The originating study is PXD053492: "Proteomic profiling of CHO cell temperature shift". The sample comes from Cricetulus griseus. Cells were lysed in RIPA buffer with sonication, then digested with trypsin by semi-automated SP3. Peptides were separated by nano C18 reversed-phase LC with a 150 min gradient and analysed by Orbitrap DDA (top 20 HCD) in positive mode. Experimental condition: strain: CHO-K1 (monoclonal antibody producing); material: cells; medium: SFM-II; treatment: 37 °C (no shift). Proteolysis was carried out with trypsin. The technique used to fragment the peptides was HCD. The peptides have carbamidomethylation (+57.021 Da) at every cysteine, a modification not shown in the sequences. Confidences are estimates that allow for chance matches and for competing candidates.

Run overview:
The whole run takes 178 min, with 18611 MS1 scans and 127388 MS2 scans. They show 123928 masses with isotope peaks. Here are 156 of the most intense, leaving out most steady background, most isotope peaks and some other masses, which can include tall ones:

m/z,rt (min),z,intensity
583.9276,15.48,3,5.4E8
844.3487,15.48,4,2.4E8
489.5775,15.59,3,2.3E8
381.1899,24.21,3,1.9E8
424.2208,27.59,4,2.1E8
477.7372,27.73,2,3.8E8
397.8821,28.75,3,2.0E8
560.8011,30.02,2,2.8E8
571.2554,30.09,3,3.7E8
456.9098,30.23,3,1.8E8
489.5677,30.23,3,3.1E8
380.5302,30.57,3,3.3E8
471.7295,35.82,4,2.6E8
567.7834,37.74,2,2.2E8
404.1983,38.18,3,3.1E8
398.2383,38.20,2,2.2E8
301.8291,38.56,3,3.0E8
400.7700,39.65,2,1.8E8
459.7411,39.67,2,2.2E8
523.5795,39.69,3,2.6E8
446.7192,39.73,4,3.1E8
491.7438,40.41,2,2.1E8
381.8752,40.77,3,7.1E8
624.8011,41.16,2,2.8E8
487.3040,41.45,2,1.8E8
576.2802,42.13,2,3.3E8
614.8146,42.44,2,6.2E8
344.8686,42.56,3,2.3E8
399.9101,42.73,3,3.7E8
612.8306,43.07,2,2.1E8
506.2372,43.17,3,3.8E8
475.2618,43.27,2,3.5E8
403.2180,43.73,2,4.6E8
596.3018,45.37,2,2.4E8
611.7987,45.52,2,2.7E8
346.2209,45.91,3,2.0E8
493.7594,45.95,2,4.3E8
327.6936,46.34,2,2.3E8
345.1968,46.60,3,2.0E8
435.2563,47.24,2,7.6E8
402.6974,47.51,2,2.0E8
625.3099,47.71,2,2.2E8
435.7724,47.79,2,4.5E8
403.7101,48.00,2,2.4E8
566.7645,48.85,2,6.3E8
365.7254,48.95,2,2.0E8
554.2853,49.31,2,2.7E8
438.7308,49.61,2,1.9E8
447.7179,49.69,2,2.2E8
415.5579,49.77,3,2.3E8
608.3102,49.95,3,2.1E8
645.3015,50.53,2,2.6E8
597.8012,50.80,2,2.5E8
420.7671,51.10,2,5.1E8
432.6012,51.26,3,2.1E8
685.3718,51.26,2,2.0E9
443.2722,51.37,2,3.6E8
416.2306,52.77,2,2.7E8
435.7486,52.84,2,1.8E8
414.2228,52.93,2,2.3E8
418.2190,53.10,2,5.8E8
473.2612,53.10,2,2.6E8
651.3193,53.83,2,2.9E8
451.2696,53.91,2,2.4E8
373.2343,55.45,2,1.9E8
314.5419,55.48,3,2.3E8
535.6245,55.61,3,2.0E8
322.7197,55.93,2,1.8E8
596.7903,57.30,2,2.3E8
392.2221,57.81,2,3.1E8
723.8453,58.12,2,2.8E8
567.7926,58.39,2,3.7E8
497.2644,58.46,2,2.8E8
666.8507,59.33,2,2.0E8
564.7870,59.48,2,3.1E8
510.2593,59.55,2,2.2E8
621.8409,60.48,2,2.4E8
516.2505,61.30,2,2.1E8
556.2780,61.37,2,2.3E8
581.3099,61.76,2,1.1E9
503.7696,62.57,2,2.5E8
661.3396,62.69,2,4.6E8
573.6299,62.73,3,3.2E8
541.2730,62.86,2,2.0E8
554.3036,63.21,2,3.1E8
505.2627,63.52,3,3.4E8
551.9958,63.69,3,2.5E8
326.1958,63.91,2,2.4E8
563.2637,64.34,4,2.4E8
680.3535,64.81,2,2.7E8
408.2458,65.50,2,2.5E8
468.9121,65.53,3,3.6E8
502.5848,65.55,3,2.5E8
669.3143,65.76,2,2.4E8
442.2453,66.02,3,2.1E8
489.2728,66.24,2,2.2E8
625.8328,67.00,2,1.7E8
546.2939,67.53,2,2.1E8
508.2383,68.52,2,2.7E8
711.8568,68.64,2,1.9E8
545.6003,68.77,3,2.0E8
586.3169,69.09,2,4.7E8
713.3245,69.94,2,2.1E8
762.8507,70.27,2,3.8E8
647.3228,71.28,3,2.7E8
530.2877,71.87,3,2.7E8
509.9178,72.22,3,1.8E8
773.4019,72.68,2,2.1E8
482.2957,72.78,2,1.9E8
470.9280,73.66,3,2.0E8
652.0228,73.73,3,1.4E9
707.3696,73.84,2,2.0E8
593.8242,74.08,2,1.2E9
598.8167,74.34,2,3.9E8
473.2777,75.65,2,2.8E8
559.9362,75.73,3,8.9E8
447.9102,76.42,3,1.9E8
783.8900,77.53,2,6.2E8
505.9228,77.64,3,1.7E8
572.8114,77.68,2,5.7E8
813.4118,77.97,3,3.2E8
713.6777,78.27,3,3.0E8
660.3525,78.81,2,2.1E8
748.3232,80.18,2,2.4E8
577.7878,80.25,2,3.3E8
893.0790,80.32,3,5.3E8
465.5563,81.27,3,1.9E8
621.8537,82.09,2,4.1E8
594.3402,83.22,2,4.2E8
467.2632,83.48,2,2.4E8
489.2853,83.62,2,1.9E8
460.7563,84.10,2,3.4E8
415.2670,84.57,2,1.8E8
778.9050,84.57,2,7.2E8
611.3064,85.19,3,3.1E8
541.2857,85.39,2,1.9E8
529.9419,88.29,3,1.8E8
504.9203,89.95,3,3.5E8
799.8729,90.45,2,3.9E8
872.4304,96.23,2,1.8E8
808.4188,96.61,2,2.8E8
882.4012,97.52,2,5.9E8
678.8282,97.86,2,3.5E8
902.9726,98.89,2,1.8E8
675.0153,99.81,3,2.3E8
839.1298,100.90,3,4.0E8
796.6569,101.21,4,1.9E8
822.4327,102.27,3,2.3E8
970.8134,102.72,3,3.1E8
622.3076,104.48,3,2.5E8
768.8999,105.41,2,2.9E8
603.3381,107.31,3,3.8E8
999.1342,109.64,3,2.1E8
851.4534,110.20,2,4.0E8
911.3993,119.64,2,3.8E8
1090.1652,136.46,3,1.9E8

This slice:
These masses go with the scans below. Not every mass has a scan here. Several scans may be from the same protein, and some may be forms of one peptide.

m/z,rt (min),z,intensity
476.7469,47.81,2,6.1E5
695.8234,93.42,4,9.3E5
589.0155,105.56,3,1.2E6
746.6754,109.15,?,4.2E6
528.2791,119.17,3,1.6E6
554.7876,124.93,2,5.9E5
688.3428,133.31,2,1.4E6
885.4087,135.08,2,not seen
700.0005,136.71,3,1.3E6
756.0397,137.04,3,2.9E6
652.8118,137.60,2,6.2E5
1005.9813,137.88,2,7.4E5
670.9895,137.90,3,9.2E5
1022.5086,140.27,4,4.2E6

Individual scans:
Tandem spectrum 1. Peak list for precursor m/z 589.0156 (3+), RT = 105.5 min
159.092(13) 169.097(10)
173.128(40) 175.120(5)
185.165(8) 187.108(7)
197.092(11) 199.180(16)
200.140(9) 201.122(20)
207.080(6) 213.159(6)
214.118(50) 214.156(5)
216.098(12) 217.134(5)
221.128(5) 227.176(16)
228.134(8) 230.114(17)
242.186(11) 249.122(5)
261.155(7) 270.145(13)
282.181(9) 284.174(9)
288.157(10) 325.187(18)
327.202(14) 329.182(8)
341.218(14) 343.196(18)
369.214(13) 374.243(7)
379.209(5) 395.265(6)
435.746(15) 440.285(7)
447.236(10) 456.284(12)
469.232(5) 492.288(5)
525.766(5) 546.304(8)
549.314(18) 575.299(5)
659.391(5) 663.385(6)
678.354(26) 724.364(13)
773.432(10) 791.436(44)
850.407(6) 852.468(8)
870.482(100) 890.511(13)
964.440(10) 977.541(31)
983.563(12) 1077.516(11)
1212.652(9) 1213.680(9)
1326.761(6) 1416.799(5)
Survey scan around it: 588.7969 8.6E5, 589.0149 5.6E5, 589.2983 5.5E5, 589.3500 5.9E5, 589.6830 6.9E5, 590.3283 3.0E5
Peaks accounted for: [(197.092, "b_2-NH3+"), (214.118, "b_2+"), (284.174, "y_2+"), (325.187, "IPN internal"), (327.202, "b_3+"), (341.218, "NIL internal"), (343.196, "LTQ internal"), (435.746, "y_7++"), (440.285, "b_4+"), (447.236, "y_3+"), (456.284, "LLTQ internal"), (492.288, "y_8++"), (546.304, "y_4+"), (659.391, "y_5+"), (663.385, "y_11++"), (773.432, "y_6+"), (870.482, "y_7+"), (983.563, "y_8+")]
Possible sequences:
- VNILLTQIPNLVYHK, probability 0.99
From: Lipase (Lipa, G3HQY6)

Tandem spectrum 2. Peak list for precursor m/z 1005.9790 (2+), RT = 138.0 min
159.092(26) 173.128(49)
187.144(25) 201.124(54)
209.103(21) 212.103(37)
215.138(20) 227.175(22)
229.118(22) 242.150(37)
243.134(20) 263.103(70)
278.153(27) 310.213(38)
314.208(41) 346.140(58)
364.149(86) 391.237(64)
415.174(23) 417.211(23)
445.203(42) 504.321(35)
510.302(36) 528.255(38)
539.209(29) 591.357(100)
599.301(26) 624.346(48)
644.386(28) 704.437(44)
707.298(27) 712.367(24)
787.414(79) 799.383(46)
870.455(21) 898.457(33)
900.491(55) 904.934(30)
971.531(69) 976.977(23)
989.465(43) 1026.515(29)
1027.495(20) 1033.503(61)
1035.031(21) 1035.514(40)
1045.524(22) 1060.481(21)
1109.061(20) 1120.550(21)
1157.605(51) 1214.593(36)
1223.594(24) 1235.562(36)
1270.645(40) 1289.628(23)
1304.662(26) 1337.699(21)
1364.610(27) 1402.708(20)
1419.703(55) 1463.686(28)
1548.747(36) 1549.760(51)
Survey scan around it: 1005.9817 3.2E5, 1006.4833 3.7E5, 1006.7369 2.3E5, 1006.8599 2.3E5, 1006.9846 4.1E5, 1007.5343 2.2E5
Peaks accounted for: [(159.092, "imm. W"), (242.150, "y_2-H2O+"), (243.134, "y_2-NH3+"), (263.103, "b_2+"), (346.140, "b_3-H2O+"), (364.149, "b_3+"), (415.174, "YNH internal"), (445.203, "b_4-H2O+"), (510.302, "y_4+"), (528.255, "LYNH internal"), (624.346, "y_5+"), (787.414, "y_6+"), (900.491, "y_7+"), (971.531, "y_8+"), (1157.605, "y_9+"), (1419.703, "y_11+"), (1548.747, "y_12+"), (1549.760, "y_12+ isotope")]
Possible sequences:
- FDTVEDFWALYNHIQL, probability 0.99
From: Eukaryotic translation initiation factor 4E (Eif4e, A0A9J7KDQ3)

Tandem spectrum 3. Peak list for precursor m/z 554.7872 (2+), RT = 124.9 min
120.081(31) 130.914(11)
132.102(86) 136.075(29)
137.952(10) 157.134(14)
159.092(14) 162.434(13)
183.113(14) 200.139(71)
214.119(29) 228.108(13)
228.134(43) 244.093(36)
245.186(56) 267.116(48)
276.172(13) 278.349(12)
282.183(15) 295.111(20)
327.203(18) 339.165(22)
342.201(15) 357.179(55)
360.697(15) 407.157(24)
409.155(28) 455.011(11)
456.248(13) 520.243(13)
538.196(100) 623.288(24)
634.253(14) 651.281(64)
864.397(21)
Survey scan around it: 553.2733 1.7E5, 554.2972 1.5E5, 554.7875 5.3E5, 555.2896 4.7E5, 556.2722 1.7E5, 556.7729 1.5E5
Peaks accounted for: [(132.102, "y_1+"), (136.075, "imm. Y"), (200.139, "NL-CO internal"), (214.119, "VN internal"), (228.134, "NL internal"), (244.093, "NE internal"), (245.186, "y_2+"), (267.116, "a_2+"), (295.111, "b_2+"), (327.203, "IVN internal"), (339.165, "NEI-H2O internal"), (342.201, "y_3-NH3+"), (357.179, "NEI internal"), (407.157, "YNE internal"), (409.155, "b_3+"), (456.248, "NEIV internal"), (520.243, "YNEI internal"), (538.196, "b_4+"), (623.288, "a_5+"), (634.253, "b_5-NH3+"), (651.281, "b_5+"), (864.397, "b_7+")]
Possible sequences:
- MYNEIVNLL, probability 0.99
From: Lipase (Lipa, G3HQY6)

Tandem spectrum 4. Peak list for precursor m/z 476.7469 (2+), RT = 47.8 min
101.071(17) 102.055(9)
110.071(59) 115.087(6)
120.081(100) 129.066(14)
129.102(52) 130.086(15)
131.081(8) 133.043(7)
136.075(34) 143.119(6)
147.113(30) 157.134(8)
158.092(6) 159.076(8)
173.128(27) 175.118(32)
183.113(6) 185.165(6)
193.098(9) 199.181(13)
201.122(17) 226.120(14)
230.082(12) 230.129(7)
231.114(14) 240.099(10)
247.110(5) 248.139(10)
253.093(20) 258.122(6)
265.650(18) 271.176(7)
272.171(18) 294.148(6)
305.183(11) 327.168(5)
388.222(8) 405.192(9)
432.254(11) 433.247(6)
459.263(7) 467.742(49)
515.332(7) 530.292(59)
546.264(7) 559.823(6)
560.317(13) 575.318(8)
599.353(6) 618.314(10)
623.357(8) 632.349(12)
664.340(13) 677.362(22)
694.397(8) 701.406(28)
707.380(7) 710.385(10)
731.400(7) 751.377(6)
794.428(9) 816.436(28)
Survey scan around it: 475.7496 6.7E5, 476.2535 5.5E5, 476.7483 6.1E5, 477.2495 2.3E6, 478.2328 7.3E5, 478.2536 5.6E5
Peaks accounted for: [(101.071, "a_1+"), (120.081, "imm. F"), (129.102, "y_1-H2O+"), (130.086, "y_1-NH3+"), (147.113, "y_1+"), (201.122, "y_2-NH3+"), (248.139, "a_2+"), (258.122, "b_2-H2O+"), (265.650, "y_5++"), (305.183, "y_3+"), (405.192, "b_3-H2O+"), (433.247, "y_4+"), (467.742, "precursor-H2O++"), (530.292, "y_5+"), (677.362, "y_6+")]
Possible sequences:
- QFFPQSAK, probability 0.99
From: Lipase (Lipa, G3HQY6)

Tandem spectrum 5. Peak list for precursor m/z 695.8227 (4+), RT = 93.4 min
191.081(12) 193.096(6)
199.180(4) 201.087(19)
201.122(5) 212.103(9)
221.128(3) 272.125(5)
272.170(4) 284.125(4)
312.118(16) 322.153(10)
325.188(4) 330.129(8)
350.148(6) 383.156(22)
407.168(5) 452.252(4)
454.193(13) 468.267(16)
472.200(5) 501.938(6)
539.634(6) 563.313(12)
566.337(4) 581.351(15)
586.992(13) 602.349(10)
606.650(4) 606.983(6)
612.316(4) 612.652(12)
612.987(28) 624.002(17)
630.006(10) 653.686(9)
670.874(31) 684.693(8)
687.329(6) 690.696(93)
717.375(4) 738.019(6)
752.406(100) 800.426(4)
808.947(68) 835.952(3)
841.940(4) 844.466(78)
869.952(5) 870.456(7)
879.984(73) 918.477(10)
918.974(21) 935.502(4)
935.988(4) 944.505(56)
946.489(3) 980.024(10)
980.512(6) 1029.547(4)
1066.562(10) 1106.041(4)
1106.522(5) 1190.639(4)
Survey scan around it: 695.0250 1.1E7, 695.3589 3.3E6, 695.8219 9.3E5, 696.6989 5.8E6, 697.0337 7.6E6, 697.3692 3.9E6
Peaks accounted for: [(322.153, "a_2+"), (350.148, "b_2+"), (407.168, "b_3+"), (468.267, "y_4+"), (581.351, "y_5+"), (1029.547, "y_9+")]
Possible sequences:
- YWGYPSEEHMIQTEDGYILGVHR, probability 0.90
From: Lipase (Lipa, G3HQY6)

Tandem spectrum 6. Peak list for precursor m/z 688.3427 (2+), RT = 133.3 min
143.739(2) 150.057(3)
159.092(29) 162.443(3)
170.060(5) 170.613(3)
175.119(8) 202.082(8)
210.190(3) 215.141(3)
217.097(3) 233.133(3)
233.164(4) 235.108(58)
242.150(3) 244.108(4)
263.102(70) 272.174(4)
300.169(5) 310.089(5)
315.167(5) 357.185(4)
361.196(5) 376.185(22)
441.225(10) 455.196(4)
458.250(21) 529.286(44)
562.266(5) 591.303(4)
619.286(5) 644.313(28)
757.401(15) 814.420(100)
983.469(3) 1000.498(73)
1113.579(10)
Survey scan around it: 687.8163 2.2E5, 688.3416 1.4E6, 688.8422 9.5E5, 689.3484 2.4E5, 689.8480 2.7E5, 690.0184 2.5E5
Peaks accounted for: [(159.092, "imm. W"), (175.119, "y_1+"), (235.108, "a_2+"), (244.108, "WG internal"), (263.102, "b_2+"), (272.174, "LW-CO internal"), (300.169, "LW internal"), (361.196, "y_2+"), (376.185, "b_3+"), (441.225, "y_3-NH3+"), (458.250, "y_3+"), (529.286, "y_4+"), (562.266, "b_4+"), (619.286, "b_5+"), (644.313, "y_5+"), (757.401, "y_6+"), (814.420, "y_7+"), (983.469, "y_8-NH3+"), (1000.498, "y_8+"), (1113.579, "y_9+")]
Possible sequences:
- DFLWGLDAPWR, probability 0.99
From: Lipase (Lipa, G3HQY6)

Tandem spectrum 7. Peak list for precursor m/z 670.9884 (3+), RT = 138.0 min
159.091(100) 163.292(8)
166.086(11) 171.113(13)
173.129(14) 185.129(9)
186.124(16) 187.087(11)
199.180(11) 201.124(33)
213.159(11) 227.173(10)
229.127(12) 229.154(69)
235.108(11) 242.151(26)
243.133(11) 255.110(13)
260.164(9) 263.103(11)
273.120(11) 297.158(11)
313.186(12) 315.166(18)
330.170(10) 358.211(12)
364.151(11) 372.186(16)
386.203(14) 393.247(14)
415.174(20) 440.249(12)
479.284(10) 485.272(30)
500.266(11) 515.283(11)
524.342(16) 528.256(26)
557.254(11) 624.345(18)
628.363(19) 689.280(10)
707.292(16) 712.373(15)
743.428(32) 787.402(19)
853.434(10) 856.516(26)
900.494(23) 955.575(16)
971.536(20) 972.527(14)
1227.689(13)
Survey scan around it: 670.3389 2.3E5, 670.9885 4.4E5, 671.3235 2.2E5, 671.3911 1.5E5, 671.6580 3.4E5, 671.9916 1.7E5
Same neutral mass as scan 2, in a different charge state and at about the same time. The peaks in common include that scan's b_2+, b_3+, y_5+, y_6+, y_7+ and y_8+.
Peaks accounted for: [(159.091, "imm. W"), (235.108, "a_2+"), (242.151, "y_2-H2O+"), (243.133, "y_2-NH3+"), (260.164, "y_2+"), (263.103, "b_2+"), (364.151, "b_3+"), (415.174, "YNH internal"), (528.256, "LYNH internal"), (624.345, "y_5+"), (689.280, "b_6-H2O+"), (707.292, "b_6+"), (787.402, "y_6+"), (900.494, "y_7+"), (971.536, "y_8+")]
Possible sequences:
- FDTVEDFWALYNHIQL, probability 0.99
From: Eukaryotic translation initiation factor 4E (Eif4e, A0A9J7KDQ3)

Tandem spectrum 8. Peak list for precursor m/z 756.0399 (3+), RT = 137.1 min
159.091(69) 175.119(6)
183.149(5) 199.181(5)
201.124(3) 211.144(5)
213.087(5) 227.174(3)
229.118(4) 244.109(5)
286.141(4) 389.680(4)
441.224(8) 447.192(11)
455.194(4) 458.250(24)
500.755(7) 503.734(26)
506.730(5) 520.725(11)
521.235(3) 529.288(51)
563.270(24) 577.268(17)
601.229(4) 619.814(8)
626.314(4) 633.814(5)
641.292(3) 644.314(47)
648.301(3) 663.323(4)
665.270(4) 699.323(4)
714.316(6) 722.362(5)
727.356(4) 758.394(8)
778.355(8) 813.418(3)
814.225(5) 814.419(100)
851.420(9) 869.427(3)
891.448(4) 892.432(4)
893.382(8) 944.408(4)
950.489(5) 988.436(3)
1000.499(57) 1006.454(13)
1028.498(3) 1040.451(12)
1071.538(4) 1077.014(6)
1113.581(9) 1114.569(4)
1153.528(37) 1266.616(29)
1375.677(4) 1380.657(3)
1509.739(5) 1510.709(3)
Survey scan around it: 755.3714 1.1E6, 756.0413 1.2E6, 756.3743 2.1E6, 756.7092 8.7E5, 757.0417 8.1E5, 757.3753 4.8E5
Relative to scan 6, this peptide measures about 890.43 Da heavier. Shared peaks include scan 6's y_1+, y_3+, y_4+, y_5+, y_7+, y_8+ and y_9+. Shifted by that mass: scan 6's b_2+ to 1153.528 (b_9+ here), b_3+ to 1266.616 (b_10+ here).
Peaks accounted for: [(159.091, "imm. W"), (175.119, "y_1+"), (183.149, "a_2+"), (201.124, "LD-CO internal"), (211.144, "b_2+"), (213.087, "PD internal"), (229.118, "LD internal"), (244.109, "WG internal"), (286.141, "GLD internal"), (389.680, "b_6++"), (441.224, "y_3-NH3+"), (458.250, "y_3+"), (500.755, "y_8++"), (503.734, "b_8++"), (529.288, "y_4+"), (577.268, "b_9++"), (633.814, "b_10++"), (641.292, "b_5+"), (644.314, "y_5+"), (665.270, "PDWEH internal"), (778.355, "b_6+"), (813.418, "y_13++"), (814.419, "y_7+"), (869.427, "b_14++"), (1000.499, "y_8+"), (1006.454, "b_8+"), (1028.498, "y_16++"), (1077.014, "y_17++"), (1113.581, "y_9+"), (1153.528, "b_9+"), (1266.616, "b_10+"), (1375.677, "y_11+")]
Possible sequences:
- LPDWEHLDFLWGLDAPWR, probability 0.99
From: Lipase (Lipa, G3HQY6)

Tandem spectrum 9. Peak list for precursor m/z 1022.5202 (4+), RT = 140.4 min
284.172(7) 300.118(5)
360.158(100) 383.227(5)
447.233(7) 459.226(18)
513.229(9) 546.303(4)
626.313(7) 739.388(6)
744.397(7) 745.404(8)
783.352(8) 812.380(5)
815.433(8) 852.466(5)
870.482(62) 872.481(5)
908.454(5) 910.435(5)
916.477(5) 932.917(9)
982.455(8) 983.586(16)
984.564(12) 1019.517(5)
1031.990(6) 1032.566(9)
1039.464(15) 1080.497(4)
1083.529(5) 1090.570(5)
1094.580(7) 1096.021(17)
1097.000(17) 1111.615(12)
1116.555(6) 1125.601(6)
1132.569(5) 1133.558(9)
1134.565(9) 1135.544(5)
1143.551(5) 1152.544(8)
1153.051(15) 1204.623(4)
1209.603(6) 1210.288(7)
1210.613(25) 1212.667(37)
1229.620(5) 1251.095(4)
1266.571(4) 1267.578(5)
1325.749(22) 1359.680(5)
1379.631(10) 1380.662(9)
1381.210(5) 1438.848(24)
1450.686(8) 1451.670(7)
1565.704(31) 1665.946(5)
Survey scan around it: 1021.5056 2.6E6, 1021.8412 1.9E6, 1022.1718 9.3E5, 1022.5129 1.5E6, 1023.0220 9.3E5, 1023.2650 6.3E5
Against scan 1, this peptide measures about 2322.03 Da heavier. Shared peaks include scan 1's y_2+, y_3+, y_4+ and y_7+.
Peaks accounted for: [(284.172, "y_2+"), (300.118, "DPS internal"), (360.158, "b_3+"), (383.227, "PTAL internal"), (447.233, "y_3+"), (459.226, "b_4+"), (513.229, "PSDVN internal"), (546.303, "y_4+"), (626.313, "PSDVNI internal"), (870.482, "y_7+"), (910.435, "b_16-H2O++"), (983.586, "y_8+"), (1032.566, "y_18++"), (1094.580, "y_9-NH3+"), (1111.615, "y_9+"), (1125.601, "y_20++"), (1210.288, "y_32+++"), (1210.613, "y_32+++ isotope"), (1212.667, "y_10+"), (1325.749, "y_11+"), (1438.848, "y_12+"), (1665.946, "y_14+")]
Possible sequences:
- DMLVPTALWSGDHDWLADPSDVNILLTQIPNLVYHK, probability 0.90
From: Lipase (Lipa, G3HQY6)

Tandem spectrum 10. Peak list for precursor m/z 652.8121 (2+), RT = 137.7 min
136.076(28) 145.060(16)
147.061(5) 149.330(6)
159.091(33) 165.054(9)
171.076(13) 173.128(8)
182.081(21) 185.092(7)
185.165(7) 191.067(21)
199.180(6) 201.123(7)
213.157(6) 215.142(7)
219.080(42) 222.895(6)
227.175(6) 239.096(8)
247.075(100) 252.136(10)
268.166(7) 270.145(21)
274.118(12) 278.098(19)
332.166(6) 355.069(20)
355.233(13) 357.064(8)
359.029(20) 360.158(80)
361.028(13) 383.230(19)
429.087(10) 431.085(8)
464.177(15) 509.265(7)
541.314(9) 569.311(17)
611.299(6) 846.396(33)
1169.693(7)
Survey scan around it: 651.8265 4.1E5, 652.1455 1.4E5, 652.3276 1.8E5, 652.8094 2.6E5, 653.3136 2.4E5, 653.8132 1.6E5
Peaks accounted for: [(145.060, "SG internal"), (159.091, "imm. W"), (191.067, "y_2+"), (219.080, "a_2+"), (247.075, "b_2+"), (252.136, "PTA-H2O internal"), (270.145, "PTA internal"), (274.118, "WS internal"), (278.098, "y_3+"), (332.166, "a_3+"), (360.158, "b_3+"), (383.230, "PTAL internal"), (464.177, "y_4+"), (569.311, "PTALW internal"), (846.396, "y_8+")]
Possible sequences:
- DMLVPTALWSGD, probability 0.99
From: Lipase (Lipa, G3HQY6)

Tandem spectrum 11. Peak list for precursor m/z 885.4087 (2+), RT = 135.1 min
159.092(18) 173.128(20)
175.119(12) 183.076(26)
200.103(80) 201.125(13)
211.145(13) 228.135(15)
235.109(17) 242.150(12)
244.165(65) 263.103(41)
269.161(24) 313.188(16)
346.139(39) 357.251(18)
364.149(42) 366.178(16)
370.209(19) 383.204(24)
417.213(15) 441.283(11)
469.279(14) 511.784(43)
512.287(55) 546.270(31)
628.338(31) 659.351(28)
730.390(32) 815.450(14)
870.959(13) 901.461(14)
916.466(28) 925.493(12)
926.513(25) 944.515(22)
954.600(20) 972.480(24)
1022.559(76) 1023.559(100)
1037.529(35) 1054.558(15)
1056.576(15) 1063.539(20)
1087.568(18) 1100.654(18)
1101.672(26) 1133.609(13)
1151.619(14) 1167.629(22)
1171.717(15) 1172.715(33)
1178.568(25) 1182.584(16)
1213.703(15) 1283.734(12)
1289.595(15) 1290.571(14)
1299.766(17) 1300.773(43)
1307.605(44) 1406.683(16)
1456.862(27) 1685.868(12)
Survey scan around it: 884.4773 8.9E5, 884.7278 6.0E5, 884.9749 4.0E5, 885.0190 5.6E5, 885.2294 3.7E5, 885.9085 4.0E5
Compared with scan 7, this peptide measures about 241.14 Da lighter. Recurring here: scan 7's b_2+ and b_3+. Moved by the same mass: scan 7's y_5+ to 383.204 (y_3+ here), y_6+ to 546.270 (y_4+ here), y_7+ to 659.351 (y_5+ here), y_8+ to 730.390 (y_6+ here).
Peaks accounted for: [(159.092, "imm. W"), (235.109, "a_2+"), (263.103, "b_2+"), (269.161, "y_2+"), (346.139, "b_3-H2O+"), (364.149, "b_3+"), (366.178, "y_3-NH3+"), (383.204, "y_3+"), (546.270, "y_4+"), (659.351, "y_5+"), (730.390, "y_6+"), (916.466, "y_7+"), (1063.539, "y_8+"), (1178.568, "y_9+"), (1289.595, "y_10-H2O+"), (1290.571, "y_10-NH3+"), (1307.605, "y_10+"), (1406.683, "y_11+")]
Possible sequences:
- FDTVEDFWALYNHI, probability 0.99
From: Eukaryotic translation initiation factor 4E (Eif4e, A0A9J7KDQ3)

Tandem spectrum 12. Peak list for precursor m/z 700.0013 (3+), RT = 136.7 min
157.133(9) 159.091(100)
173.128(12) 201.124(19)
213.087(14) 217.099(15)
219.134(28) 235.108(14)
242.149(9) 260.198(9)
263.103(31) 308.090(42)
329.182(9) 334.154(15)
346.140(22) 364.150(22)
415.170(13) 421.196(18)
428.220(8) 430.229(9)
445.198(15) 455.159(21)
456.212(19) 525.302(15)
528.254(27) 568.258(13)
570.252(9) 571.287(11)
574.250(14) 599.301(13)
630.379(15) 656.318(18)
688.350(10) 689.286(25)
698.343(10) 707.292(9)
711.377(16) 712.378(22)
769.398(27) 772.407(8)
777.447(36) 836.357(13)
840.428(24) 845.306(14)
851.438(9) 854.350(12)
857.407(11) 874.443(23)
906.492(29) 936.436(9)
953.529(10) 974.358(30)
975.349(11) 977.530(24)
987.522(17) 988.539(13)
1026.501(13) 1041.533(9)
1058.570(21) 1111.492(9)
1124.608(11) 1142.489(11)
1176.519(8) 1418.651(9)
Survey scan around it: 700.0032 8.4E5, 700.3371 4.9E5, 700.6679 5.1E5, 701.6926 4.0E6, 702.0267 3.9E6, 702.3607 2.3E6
Compared with scan 2, this peptide measures about 87.04 Da heavier. Shared peaks include scan 2's b_2+ and b_3+. Moved by the same mass: scan 2's y_5+ to 711.377 (y_6+ here), y_6+ to 874.443 (y_7+ here), y_7+ to 987.522 (y_8+ here), y_8+ to 1058.570 (y_9+ here).
Peaks accounted for: [(159.091, "imm. W"), (201.124, "y_2-H2O+"), (219.134, "y_2+"), (235.108, "a_2+"), (263.103, "b_2+"), (329.182, "y_3-H2O+"), (346.140, "b_3-H2O+"), (364.150, "b_3+"), (415.170, "YNH internal"), (528.254, "LYNH internal"), (574.250, "b_5-H2O+"), (689.286, "b_6-H2O+"), (707.292, "b_6+"), (711.377, "y_6+"), (836.357, "b_7-H2O+"), (854.350, "b_7+"), (857.407, "y_7-NH3+"), (874.443, "y_7+"), (987.522, "y_8+"), (1041.533, "y_9-NH3+"), (1058.570, "y_9+"), (1111.492, "b_9+")]
Possible sequences:
- FDTVEDFWALYNHIQLS, probability 0.99
From: Eukaryotic translation initiation factor 4E (Eif4e, A0A9J7KDQ3)

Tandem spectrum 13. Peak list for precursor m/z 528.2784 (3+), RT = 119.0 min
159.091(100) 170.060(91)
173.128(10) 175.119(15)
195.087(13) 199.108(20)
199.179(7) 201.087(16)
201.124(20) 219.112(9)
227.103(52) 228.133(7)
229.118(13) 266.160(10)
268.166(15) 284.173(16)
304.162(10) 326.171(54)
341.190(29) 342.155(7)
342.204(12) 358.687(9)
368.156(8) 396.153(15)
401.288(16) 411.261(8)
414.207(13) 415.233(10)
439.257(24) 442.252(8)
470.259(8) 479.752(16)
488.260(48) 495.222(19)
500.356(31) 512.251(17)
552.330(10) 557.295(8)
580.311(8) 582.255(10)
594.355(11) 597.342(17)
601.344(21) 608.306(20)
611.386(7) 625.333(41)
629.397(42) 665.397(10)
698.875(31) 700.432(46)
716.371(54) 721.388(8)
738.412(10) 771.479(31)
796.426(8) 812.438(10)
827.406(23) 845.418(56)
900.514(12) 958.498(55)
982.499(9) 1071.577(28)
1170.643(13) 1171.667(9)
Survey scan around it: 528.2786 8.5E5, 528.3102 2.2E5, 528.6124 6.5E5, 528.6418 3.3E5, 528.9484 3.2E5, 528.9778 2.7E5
Peaks accounted for: [(159.091, "imm. W"), (195.087, "GH internal"), (199.108, "PE-CO internal"), (201.124, "EV-CO internal"), (227.103, "PE internal"), (229.118, "EV internal"), (266.160, "y_2-H2O+"), (284.173, "y_2+"), (326.171, "PEV internal"), (341.190, "y_3+"), (342.155, "FGH internal"), (342.204, "EVI internal"), (358.687, "y_6++"), (414.207, "y_7-H2O++"), (439.257, "PEVI internal"), (479.752, "y_8++"), (488.260, "y_4+"), (512.251, "b_4+"), (597.342, "a_5+"), (601.344, "y_5+"), (625.333, "b_5+"), (698.875, "y_12++"), (716.371, "y_6+"), (738.412, "b_6+"), (827.406, "y_7-H2O+"), (845.418, "y_7+"), (958.498, "y_8+"), (982.499, "b_8+"), (1071.577, "y_9+"), (1170.643, "y_10+")]
Possible sequences:
- WPEVIIEDLFGHK, probability 0.99
From: Lipase (Lipa, G3HQY6)

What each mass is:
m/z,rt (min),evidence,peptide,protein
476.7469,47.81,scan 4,QFFPQSAK,Lipa
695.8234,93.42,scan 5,YWGYPSEEHMIQTEDGYILGVHR,Lipa
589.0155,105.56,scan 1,VNILLTQIPNLVYHK,Lipa
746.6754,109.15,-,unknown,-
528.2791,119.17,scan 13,WPEVIIEDLFGHK,Lipa
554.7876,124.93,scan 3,MYNEIVNLL,Lipa
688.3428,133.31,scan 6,DFLWGLDAPWR,Lipa
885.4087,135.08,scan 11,FDTVEDFWALYNHI,Eif4e
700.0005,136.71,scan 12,FDTVEDFWALYNHIQLS,Eif4e
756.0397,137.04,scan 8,LPDWEHLDFLWGLDAPWR,Lipa
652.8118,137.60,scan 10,DMLVPTALWSGD,Lipa
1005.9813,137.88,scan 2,FDTVEDFWALYNHIQL,Eif4e
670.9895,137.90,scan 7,FDTVEDFWALYNHIQL,Eif4e
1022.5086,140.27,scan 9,DMLVPTALWSGDHDWLADPSDVNILLTQIPNLVYHK,Lipa

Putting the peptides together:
- Scans 1, 3, 4, 5, 6, 8, 9, 10 and 13: 9 peptides of Lipase (Lipa, G3HQY6). These scans cover residues 41-63, 217-237, 330-365 and 367-393 of its 397 residues.
- Scans 2, 7, 11 and 12: 3 peptides of Eukaryotic translation initiation factor 4E (Eif4e, A0A9J7KDQ3). These scans cover residues 70-86 of its 221 residues.